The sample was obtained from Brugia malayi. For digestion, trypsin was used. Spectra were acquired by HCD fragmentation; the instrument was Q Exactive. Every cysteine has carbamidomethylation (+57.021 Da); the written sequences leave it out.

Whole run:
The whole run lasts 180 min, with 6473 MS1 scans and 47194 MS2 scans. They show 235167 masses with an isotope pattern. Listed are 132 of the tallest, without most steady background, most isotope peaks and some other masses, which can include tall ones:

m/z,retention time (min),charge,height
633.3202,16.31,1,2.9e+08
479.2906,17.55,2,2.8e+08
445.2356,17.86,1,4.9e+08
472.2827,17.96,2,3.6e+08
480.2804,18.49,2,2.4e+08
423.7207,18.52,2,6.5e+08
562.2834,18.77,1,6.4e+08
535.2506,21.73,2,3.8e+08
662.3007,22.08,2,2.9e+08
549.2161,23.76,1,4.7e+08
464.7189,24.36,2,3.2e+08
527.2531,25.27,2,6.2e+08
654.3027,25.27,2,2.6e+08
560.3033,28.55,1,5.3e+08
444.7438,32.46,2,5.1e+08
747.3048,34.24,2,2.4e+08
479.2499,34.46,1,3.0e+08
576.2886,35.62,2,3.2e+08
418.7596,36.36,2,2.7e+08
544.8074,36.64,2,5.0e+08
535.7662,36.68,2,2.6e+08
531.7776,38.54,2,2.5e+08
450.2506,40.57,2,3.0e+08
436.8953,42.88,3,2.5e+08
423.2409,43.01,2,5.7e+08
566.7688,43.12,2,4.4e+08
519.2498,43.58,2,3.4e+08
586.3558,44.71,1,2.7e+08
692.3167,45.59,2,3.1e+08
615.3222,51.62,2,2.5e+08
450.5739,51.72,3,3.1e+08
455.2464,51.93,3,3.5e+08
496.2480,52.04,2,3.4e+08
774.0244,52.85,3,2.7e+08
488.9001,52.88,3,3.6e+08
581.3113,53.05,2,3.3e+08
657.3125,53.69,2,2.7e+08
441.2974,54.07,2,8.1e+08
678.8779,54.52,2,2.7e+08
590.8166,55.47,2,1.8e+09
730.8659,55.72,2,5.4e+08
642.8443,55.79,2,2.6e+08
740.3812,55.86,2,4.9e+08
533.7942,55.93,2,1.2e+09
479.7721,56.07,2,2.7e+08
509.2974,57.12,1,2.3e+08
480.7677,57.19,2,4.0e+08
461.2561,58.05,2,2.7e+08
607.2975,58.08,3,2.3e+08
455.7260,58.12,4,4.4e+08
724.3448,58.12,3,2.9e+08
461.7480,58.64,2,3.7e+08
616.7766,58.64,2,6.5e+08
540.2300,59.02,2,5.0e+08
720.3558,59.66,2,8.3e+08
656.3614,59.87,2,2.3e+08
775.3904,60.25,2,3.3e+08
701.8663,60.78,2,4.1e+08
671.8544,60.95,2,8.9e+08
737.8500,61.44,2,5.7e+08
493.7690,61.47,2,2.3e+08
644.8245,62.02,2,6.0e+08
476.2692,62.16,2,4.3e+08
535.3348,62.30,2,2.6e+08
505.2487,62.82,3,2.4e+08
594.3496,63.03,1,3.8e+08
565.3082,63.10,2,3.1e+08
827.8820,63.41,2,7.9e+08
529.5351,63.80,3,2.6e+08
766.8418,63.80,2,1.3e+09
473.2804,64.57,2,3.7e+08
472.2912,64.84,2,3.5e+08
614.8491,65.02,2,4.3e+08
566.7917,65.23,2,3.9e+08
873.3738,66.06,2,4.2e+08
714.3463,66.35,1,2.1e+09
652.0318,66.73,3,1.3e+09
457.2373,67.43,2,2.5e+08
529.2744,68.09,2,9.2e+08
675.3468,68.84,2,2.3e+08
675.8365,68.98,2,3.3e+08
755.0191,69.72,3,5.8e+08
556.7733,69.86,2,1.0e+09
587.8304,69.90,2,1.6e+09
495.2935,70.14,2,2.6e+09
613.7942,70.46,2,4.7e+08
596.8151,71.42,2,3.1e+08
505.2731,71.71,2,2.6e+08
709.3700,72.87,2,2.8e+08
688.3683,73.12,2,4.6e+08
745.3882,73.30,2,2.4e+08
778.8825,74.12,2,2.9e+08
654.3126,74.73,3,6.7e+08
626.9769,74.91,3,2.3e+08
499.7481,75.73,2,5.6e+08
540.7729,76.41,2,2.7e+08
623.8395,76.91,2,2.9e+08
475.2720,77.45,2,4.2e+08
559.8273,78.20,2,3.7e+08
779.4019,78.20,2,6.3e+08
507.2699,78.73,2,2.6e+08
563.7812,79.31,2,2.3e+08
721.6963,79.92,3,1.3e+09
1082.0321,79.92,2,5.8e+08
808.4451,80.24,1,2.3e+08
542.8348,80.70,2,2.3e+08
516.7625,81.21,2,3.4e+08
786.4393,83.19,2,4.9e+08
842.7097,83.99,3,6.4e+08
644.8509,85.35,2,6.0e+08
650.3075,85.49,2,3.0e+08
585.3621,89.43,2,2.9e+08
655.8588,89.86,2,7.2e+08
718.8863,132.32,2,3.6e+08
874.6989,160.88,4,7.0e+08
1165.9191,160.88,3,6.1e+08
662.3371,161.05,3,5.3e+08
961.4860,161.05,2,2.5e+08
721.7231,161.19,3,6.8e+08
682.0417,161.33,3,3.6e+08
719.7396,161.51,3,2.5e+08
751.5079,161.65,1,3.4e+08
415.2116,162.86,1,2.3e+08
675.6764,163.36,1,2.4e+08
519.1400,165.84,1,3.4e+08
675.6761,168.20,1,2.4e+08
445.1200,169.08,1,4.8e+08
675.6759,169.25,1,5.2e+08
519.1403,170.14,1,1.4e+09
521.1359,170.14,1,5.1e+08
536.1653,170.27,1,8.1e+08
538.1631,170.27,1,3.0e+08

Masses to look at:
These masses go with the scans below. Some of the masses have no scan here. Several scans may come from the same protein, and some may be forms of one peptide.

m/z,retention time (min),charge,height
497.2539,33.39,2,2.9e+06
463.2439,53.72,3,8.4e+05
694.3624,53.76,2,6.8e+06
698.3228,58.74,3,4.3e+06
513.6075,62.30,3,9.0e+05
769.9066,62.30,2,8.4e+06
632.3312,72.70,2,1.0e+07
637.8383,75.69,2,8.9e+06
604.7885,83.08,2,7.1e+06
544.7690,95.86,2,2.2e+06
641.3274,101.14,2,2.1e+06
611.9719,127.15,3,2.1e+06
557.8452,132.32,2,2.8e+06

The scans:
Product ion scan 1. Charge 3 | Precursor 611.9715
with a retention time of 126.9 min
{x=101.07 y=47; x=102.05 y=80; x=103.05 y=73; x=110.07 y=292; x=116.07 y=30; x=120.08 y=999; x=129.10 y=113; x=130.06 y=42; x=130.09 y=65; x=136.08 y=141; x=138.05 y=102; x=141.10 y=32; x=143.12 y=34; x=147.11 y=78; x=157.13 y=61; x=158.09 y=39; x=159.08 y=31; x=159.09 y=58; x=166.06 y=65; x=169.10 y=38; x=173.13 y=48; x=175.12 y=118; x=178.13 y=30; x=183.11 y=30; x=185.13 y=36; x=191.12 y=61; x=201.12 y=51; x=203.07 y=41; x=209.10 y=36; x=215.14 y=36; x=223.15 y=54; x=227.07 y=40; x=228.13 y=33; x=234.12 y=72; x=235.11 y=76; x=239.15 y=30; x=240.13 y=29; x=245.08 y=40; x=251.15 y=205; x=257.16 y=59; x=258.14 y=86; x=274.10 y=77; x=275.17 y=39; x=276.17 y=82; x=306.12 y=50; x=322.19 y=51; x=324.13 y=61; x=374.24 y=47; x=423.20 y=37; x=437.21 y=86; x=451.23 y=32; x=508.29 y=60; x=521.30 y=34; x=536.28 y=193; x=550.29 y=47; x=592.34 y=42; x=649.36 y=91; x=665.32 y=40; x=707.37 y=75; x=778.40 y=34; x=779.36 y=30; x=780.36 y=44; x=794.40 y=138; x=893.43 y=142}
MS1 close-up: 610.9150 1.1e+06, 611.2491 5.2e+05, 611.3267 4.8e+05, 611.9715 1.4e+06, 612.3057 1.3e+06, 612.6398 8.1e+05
Candidate: LHADVIEDFSDAFVQK
ID confidence: 99%
Source protein: Uridine 5'-monophosphate synthase (bma-umps-1, A0A0J9Y162)
Interpreted peaks:
120.08 imm. F
110.07 imm. H
251.15 b2
536.28 b5
893.43 b8
794.40 y7
129.10 y1-H2O
649.36 b6
437.21 b4
258.14 y2-NH3
102.05 imm. E
147.11 y1
274.10 int. SDA
235.11 int. FS
707.37 y6
130.09 y1-NH3
324.13 int. HAD
508.29 a5
257.16 y2-H2O
223.15 a2
322.19 b3
374.24 y3
101.07 imm. Q
592.34 y5
203.07 int. SD
245.08 int. ED
227.07 int. ED-H2O
275.17 y2
423.20 int. HADV
209.10 int. HA
521.30 y4
778.40 b7
228.13 int. VQ

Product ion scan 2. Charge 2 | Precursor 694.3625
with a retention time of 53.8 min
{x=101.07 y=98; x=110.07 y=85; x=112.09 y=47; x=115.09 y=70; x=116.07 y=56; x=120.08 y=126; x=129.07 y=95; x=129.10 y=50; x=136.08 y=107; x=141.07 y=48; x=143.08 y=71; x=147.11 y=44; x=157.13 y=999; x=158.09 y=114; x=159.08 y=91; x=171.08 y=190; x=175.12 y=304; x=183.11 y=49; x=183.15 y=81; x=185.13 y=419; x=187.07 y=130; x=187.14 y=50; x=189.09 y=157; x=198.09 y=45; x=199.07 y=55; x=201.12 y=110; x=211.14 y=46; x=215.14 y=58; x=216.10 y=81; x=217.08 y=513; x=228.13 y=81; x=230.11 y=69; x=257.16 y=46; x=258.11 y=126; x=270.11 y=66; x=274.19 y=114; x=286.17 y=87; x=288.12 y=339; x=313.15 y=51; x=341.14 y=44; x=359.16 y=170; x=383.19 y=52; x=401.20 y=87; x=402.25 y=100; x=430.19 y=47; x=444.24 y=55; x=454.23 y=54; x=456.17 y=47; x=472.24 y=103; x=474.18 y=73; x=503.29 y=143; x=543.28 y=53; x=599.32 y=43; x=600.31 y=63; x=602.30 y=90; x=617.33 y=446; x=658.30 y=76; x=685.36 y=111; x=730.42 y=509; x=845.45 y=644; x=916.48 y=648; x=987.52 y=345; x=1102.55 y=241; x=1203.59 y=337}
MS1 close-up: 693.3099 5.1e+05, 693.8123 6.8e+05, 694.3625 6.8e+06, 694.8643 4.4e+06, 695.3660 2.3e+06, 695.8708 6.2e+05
Candidate: AITDAADINTQVR
ID confidence: 99%
Source protein: Uridine 5'-monophosphate synthase (bma-umps-1, A0A0J9Y162)
Interpreted peaks:
157.13 a2
916.48 y8
845.45 y7
217.08 int. TD
730.42 y6
617.33 y5
185.13 b2
987.52 y9
288.12 int. TDA
1203.59 y11
175.12 y1
1102.55 y10
359.16 int. TDAA
189.09 int. TD-CO
503.29 y4
187.07 int. DA
258.11 int. DAA
274.19 y2
158.09 y1-NH3
685.36 p-H2O²⁺
472.24 b5
402.25 y3
101.07 imm. Q
159.08 int. DA-CO
602.30 y11²⁺
286.17 b3
401.20 b4
228.13 int. IN
216.10 int. NT
658.30 b7
143.08 int. AA
115.09 int. AA-CO
230.11 int. TQ
270.11 int. TDA-H2O
600.31 y5-NH3
215.14 int. IT
444.24 a5
199.07 int. TD-H2O
454.23 b5-H2O
543.28 b6
383.19 b4-H2O
187.14 int. IT-CO
112.09 imm. R-NH3
257.16 y2-NH3
198.09 int. NT-H2O
599.32 y5-H2O

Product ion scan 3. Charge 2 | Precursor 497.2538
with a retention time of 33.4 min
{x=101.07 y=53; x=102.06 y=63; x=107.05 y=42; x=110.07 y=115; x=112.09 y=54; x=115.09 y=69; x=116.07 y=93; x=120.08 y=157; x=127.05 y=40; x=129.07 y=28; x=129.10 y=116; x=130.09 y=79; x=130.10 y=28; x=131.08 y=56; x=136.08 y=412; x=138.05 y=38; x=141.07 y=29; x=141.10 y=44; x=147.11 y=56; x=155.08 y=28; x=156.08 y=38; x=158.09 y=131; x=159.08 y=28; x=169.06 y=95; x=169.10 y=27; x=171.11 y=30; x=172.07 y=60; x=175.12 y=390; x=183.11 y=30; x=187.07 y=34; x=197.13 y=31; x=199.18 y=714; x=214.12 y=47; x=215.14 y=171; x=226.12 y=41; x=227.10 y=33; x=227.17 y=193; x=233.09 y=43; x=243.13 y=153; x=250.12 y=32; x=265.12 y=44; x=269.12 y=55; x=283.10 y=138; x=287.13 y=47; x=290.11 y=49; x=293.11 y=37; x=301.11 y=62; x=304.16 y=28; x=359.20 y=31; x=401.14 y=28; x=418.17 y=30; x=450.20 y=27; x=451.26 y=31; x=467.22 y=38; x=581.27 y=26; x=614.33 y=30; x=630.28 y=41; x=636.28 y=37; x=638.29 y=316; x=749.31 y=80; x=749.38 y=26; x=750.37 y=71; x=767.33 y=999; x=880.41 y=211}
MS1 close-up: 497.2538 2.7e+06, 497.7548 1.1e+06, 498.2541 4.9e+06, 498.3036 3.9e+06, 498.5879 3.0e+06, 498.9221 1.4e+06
Candidate: IIEGNYER
ID confidence: 99%
Source protein: Uridine 5'-monophosphate synthase (bma-umps-1, A0A0J9Y162)
Interpreted peaks:
767.33 y6
199.18 a2
136.08 imm. Y
175.12 y1
638.29 y5
880.41 y7
227.17 b2
215.14 int. IE-CO
243.13 int. IE
283.10 int. EGN-H2O
158.09 y1-NH3
169.06 int. EG-H2O
749.31 y6-H2O
102.06 imm. E
301.11 int. EGN
172.07 int. GN
112.09 imm. R-NH3
287.13 y2-NH3
265.12 int. YE-CO
467.22 y3
293.11 int. YE
187.07 int. EG
159.08 int. EG-CO
304.16 y2
450.20 y3-NH3
581.27 y4

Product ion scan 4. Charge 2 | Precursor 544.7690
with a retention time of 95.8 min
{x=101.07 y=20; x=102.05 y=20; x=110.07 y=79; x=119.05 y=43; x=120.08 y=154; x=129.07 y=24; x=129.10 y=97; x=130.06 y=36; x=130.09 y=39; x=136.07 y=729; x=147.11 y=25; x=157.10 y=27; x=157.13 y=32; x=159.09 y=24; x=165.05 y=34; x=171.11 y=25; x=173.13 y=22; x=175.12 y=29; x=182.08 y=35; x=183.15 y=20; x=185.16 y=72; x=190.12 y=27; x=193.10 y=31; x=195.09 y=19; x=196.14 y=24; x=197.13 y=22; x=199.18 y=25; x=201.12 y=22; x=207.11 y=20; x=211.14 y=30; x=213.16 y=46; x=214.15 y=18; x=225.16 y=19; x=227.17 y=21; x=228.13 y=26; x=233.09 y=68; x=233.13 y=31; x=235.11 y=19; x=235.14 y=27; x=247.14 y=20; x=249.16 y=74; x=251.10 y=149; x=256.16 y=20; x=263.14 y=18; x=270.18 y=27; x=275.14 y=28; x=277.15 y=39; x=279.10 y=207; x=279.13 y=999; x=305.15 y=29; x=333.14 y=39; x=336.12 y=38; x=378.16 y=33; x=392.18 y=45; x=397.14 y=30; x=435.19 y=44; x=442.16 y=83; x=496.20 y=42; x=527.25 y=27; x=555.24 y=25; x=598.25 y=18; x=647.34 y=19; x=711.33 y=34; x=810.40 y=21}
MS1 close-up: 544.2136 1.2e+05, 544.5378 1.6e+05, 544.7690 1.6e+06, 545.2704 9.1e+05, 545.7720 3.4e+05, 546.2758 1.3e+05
Candidate: YDYIVGVPY
ID confidence: 99%
Source protein: Uridine 5'-monophosphate synthase (bma-umps-1, A0A0J9Y162)
Interpreted peaks:
279.13 y2
136.07 imm. Y
279.10 b2
251.10 a2
129.10 int. VG-CO
442.16 b3
249.16 int. YI-CO
185.16 int. IV-CO
213.16 int. IV
392.18 int. DYI
277.15 int. YI
182.08 y1
711.33 b6
157.10 int. VG
270.18 int. IVG
527.25 a4
555.24 b4
197.13 int. VP
810.40 b7
256.16 int. VGV

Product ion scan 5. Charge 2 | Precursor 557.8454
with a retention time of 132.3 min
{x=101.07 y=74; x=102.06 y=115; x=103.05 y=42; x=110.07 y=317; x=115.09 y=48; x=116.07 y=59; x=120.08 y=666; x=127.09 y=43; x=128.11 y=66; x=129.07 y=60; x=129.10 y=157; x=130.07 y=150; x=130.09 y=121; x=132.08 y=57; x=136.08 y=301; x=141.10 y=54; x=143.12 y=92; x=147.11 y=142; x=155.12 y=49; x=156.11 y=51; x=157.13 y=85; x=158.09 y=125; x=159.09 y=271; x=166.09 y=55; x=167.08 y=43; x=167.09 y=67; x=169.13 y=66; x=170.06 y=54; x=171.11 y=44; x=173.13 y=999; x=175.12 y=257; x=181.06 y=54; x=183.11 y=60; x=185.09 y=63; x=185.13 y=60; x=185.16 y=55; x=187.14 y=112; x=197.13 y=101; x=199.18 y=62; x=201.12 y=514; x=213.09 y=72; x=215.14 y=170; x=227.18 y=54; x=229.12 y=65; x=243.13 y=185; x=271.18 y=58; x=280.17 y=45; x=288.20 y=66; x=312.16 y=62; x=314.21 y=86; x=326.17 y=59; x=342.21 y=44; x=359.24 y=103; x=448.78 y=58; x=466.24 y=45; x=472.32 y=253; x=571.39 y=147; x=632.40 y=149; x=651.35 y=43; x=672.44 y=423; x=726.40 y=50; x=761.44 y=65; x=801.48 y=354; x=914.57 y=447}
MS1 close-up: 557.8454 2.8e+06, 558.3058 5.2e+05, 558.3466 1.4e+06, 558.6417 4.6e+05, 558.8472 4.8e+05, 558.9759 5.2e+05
Candidate: SILETVLALR
ID confidence: 99%
Source protein: Uridine 5'-monophosphate synthase (bma-umps-1, A0A0J9Y162)
Interpreted peaks:
173.13 a2
201.12 b2
914.57 y8
672.44 y6
801.48 y7
175.12 y1
472.32 y4
243.13 int. LE
215.14 int. LE-CO
571.39 y5
158.09 y1-NH3
102.06 imm. E
359.24 y3
314.21 b3
157.13 int. LA-CO
288.20 y2
199.18 int. IL-CO
185.13 int. LA
183.11 b2-H2O
271.18 y2-NH3
448.78 y8-H2O²⁺
227.18 int. IL
342.21 y3-NH3

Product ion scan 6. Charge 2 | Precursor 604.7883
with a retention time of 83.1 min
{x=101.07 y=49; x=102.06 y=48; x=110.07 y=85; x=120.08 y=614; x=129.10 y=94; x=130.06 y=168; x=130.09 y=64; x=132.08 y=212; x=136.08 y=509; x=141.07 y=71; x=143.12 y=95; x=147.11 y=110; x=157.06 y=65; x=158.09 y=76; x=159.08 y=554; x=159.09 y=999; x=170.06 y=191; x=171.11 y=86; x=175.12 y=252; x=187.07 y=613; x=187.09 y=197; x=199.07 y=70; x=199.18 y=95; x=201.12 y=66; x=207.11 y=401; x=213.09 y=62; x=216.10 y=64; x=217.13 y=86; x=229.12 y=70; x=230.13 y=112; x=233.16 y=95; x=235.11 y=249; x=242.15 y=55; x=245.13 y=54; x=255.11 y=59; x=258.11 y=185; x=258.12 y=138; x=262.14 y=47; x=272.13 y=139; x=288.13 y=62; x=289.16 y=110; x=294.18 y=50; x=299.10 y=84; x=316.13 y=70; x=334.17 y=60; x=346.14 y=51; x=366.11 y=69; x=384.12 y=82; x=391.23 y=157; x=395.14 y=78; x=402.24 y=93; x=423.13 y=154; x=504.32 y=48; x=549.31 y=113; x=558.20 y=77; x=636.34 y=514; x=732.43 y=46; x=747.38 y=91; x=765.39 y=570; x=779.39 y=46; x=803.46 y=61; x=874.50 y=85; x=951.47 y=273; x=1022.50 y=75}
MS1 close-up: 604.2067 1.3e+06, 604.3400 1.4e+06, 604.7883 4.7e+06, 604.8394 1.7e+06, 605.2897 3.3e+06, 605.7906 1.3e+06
Candidate: DAAWESFINR
ID confidence: 99%
Source protein: Uridine 5'-monophosphate synthase (bma-umps-1, A0A0J9Y162)
Interpreted peaks:
159.09 imm. W
120.08 imm. F
187.07 b2
765.39 y6
159.08 a2
636.34 y5
951.47 y7
175.12 y1
258.11 b3
272.13 y2-NH3
258.12 int. AW
549.31 y4
230.13 int. AW-CO
289.16 y2
402.24 y3
747.38 y6-H2O
158.09 y1-NH3
1022.50 y8
316.13 int. WE
288.13 int. WE-CO
102.06 imm. E
Likely interfering peptide: AYVAAVELPFK [z=2] - y1 147.11, b2 235.11, y2 294.18, b3 334.17, y3 391.23, y4 504.32, y6 732.43, y7 803.46, y8 874.50

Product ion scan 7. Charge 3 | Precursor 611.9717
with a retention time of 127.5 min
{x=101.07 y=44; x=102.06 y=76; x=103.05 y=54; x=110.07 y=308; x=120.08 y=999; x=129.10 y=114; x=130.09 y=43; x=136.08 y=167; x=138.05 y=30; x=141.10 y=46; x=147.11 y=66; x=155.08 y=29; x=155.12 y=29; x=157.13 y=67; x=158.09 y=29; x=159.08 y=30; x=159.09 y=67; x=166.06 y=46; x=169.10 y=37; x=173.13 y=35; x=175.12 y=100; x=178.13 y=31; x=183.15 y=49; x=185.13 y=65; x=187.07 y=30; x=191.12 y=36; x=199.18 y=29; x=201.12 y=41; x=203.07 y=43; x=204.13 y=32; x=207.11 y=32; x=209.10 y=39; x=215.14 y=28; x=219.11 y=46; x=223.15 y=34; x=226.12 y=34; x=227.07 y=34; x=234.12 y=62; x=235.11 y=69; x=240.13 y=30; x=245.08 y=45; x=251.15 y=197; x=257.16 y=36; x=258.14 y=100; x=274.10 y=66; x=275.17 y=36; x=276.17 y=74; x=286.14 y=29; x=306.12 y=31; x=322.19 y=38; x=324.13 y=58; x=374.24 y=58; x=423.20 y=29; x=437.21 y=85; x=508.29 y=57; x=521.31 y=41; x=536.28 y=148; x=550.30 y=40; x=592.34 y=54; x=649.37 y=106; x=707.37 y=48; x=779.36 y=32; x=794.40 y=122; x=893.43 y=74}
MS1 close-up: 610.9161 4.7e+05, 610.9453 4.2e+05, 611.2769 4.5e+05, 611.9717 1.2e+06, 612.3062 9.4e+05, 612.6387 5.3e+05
Same precursor as scan 1. Recurring here: scan 1's b8, y1, y2, y3, y4, y5, y6 and y7.
Candidate: LHADVIEDFSDAFVQK
ID confidence: 99%
Source protein: Uridine 5'-monophosphate synthase (bma-umps-1, A0A0J9Y162)
Interpreted peaks:
120.08 imm. F
110.07 imm. H
251.15 b2
536.28 b5
794.40 y7
129.10 y1-H2O
649.37 b6
258.14 y2-NH3
437.21 b4
102.06 imm. E
893.43 b8
235.11 int. FS
147.11 y1
274.10 int. SDA
374.24 y3
324.13 int. HAD
508.29 a5
592.34 y5
707.37 y6
219.11 b4²⁺
245.08 int. ED
101.07 imm. Q
203.07 int. SD
130.09 y1-NH3
521.31 y4
209.10 int. HA
322.19 b3
257.16 y2-H2O
275.17 y2
223.15 a2
227.07 int. ED-H2O
207.11 int. FS-CO
187.07 int. AD
159.08 int. AD-CO
286.14 int. ADV
423.20 int. HADV

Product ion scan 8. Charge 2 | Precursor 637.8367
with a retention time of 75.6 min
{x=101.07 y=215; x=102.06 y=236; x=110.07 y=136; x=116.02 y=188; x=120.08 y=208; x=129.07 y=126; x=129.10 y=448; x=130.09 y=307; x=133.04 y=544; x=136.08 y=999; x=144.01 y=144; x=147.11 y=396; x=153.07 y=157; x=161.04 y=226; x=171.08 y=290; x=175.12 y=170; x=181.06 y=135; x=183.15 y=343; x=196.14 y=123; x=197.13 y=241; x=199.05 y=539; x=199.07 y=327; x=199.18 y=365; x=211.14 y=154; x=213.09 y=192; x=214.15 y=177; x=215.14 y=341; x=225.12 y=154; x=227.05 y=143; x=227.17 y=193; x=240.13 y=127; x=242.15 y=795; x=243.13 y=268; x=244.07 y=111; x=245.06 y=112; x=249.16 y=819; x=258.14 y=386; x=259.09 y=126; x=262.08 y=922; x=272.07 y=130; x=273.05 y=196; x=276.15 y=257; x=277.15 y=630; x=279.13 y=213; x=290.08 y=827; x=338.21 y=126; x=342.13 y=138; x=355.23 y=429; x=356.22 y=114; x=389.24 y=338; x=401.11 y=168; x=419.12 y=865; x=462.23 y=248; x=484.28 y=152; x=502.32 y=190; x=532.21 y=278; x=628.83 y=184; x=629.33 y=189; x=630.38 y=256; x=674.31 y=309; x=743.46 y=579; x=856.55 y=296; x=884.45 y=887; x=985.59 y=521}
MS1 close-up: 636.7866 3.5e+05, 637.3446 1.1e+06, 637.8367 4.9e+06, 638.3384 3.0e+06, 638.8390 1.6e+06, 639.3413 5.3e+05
Candidate: CEEIIQIIEK
ID confidence: 99%
Source protein: Uridine 5'-monophosphate synthase (bma-umps-1, A0A0J9Y162)
Interpreted peaks:
262.08 a2
419.12 b3
290.08 b2
743.46 y6
133.04 a1
985.59 y8
129.10 y1-H2O
355.23 int. IIQ
147.11 y1
258.14 y2-H2O
389.24 y3
130.09 y1-NH3
856.55 y7
532.21 b4
276.15 y2
630.38 y5
102.06 imm. E
101.07 imm. Q
502.32 y4
629.33 p-H2O²⁺ 13C
628.83 p-H2O²⁺
401.11 b3-H2O
484.28 int. EIIQ
272.07 b2-H2O
338.21 int. EII-H2O
356.22 int. EII

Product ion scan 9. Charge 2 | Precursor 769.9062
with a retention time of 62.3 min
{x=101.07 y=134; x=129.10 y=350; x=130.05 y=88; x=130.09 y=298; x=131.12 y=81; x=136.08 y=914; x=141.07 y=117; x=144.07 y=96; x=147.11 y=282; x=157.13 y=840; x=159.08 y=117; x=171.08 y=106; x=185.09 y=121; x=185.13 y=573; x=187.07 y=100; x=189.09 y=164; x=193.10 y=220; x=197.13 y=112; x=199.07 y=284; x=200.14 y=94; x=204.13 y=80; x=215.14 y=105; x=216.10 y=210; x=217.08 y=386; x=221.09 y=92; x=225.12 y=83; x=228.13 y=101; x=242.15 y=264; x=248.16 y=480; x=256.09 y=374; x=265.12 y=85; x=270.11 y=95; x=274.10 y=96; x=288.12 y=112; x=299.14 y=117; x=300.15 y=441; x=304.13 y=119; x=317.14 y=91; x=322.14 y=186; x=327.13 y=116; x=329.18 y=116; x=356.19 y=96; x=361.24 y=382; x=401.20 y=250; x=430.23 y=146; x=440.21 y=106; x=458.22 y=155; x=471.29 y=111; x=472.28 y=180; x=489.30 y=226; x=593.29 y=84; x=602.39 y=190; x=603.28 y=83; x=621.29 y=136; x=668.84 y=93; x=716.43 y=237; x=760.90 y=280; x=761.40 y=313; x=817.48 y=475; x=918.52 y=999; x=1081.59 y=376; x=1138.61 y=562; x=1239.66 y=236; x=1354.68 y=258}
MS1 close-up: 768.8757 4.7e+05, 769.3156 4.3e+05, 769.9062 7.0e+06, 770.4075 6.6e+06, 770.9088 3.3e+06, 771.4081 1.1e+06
Candidate: LADTGYTTNLQLTK
ID confidence: 99%
Source protein: Uridine 5'-monophosphate synthase (bma-umps-1, A0A0J9Y162)
Interpreted peaks:
918.52 y8
136.08 imm. Y
157.13 a2
185.13 b2
1138.61 y10
248.16 y2
817.48 y7
300.15 b3
217.08 int. DT
361.24 y3
1081.59 y9
256.09 int. DTG-H2O
129.10 y1-H2O
761.40 p-H2O²⁺ 13C
130.09 y1-NH3
199.07 int. DT-H2O
147.11 y1
760.90 p-H2O²⁺
242.15 int. LQ
1354.68 y12
401.20 b4
716.43 y6
1239.66 y11
489.30 y4
193.10 int. GY-CO
216.10 int. TN
602.39 y5
322.14 int. TGY
472.28 y4-NH3
189.09 int. DT-CO
458.22 b5
430.23 a5
621.29 b6
101.07 imm. Q
304.13 int. TGY-H2O
141.07 int. TG-H2O
159.08 int. TG
299.14 int. TTN-H2O
329.18 int. TNL
197.13 int. LT-H2O
288.12 int. ADT
471.29 y4-H2O
440.21 b5-H2O
215.14 int. LT
228.13 int. NL
187.07 int. AD
356.19 int. NLQ
274.10 int. DTG
270.11 int. ADT-H2O
200.14 int. NL-CO
668.84 y12-H2O²⁺
221.09 int. GY
317.14 int. TTN
265.12 int. YT
593.29 a6
603.28 b6-H2O

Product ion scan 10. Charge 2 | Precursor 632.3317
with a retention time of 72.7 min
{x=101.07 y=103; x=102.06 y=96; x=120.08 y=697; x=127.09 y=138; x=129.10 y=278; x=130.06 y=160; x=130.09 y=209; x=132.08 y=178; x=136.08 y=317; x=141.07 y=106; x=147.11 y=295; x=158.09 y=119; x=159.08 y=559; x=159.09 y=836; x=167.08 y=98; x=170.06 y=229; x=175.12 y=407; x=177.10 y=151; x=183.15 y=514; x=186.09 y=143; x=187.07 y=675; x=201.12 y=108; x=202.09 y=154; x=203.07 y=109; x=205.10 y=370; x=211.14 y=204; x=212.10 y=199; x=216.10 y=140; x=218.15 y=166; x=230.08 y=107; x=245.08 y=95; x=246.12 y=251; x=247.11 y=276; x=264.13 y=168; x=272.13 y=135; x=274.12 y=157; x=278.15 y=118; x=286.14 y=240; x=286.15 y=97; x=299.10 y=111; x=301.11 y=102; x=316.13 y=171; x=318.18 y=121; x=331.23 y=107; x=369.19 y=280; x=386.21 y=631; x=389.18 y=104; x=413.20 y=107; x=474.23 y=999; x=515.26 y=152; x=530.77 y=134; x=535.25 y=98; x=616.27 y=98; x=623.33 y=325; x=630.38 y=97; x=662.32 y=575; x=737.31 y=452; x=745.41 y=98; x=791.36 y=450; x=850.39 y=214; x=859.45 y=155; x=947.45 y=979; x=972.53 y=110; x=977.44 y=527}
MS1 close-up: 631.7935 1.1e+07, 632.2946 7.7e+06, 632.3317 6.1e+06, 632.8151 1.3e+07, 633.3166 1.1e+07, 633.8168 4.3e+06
Candidate: QYLNDALDLAK
ID confidence: 99%
Source protein: Uridine 5'-monophosphate synthase (bma-umps-1, A0A0J9Y162)
Interpreted peaks:
623.33 p-H2O²⁺
136.08 imm. Y
147.11 y1
129.10 y1-H2O
130.09 y1-NH3
264.13 a2
218.15 y2
274.12 b2-H2O
859.45 y8
972.53 y9
201.12 y2-NH3
331.23 y3
101.07 a1
745.41 y7
616.27 b5-H2O
630.38 y6
Likely interfering peptide: DAVWEFEPNR [z=2] - y1 175.12, b2 187.07, b3 286.14, y3 386.21, y4 515.26, y5 662.32, y6 791.36, y7 977.44

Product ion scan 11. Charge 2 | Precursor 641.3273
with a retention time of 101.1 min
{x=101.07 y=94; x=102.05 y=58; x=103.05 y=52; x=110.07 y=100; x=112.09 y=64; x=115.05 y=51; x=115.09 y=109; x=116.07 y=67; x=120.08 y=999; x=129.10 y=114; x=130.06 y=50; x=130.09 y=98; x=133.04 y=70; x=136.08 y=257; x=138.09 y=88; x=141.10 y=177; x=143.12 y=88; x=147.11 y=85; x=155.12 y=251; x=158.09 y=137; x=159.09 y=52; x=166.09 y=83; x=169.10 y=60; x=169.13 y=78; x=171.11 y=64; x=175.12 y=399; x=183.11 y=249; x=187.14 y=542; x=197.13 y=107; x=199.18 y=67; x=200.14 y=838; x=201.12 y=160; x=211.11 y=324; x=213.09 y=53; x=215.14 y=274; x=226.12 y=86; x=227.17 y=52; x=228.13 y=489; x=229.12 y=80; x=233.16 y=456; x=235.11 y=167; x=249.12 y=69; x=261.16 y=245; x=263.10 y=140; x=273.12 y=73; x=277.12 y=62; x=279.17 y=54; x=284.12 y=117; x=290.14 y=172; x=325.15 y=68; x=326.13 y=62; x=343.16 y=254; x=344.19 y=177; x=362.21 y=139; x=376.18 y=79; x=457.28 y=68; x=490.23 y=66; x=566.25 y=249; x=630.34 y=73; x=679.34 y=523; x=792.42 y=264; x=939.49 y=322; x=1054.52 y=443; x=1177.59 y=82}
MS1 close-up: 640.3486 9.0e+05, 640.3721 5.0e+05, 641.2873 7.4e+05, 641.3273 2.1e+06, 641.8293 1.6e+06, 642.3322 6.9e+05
Candidate: NLDFIIFEDR
ID confidence: 99%
Source protein: Uridine 5'-monophosphate synthase (bma-umps-1, A0A0J9Y162)
Interpreted peaks:
120.08 imm. F
200.14 a2
679.34 y5
228.13 b2
233.16 int. FI-CO
1054.52 y8
175.12 y1
211.11 b2-NH3
939.49 y7
792.42 y6
343.16 b3
566.25 y4
261.16 int. FI
290.14 y2
235.11 int. DF-CO
201.12 int. LD-CO
263.10 int. DF
158.09 y1-NH3
229.12 int. LD
376.18 int. LDF
273.12 y2-NH3
249.12 int. FE-CO
325.15 b3-H2O
199.18 int. II-CO
490.23 b4
112.09 imm. R-NH3
277.12 int. FE
326.13 b3-NH3
102.05 imm. E
227.17 int. II

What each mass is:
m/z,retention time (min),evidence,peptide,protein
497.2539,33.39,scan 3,IIEGNYER,bma-umps-1
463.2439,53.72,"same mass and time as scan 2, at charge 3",AITDAADINTQVR,bma-umps-1
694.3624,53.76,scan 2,AITDAADINTQVR,bma-umps-1
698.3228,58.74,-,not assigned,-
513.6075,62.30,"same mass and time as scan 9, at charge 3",LADTGYTTNLQLTK,bma-umps-1
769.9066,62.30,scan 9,LADTGYTTNLQLTK,bma-umps-1
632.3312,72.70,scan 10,QYLNDALDLAK,bma-umps-1
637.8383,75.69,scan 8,CEEIIQIIEK,bma-umps-1
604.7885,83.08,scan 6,DAAWESFINR,bma-umps-1
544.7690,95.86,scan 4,YDYIVGVPY,bma-umps-1
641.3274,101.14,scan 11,NLDFIIFEDR,bma-umps-1
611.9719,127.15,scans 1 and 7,LHADVIEDFSDAFVQK,bma-umps-1
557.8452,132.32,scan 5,SILETVLALR,bma-umps-1

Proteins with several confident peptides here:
- Scans 1, 2, 3, 4, 5, 6, 7, 8, 9, 10 and 11: 10 peptides of Uridine 5'-monophosphate synthase (bma-umps-1, A0A0J9Y162). These scans cover residues 70-78, 110-117, 133-142, 256-265, 275-290, 297-306, 308-321, 377-387, 448-460 and 464-473 of its 477 residues.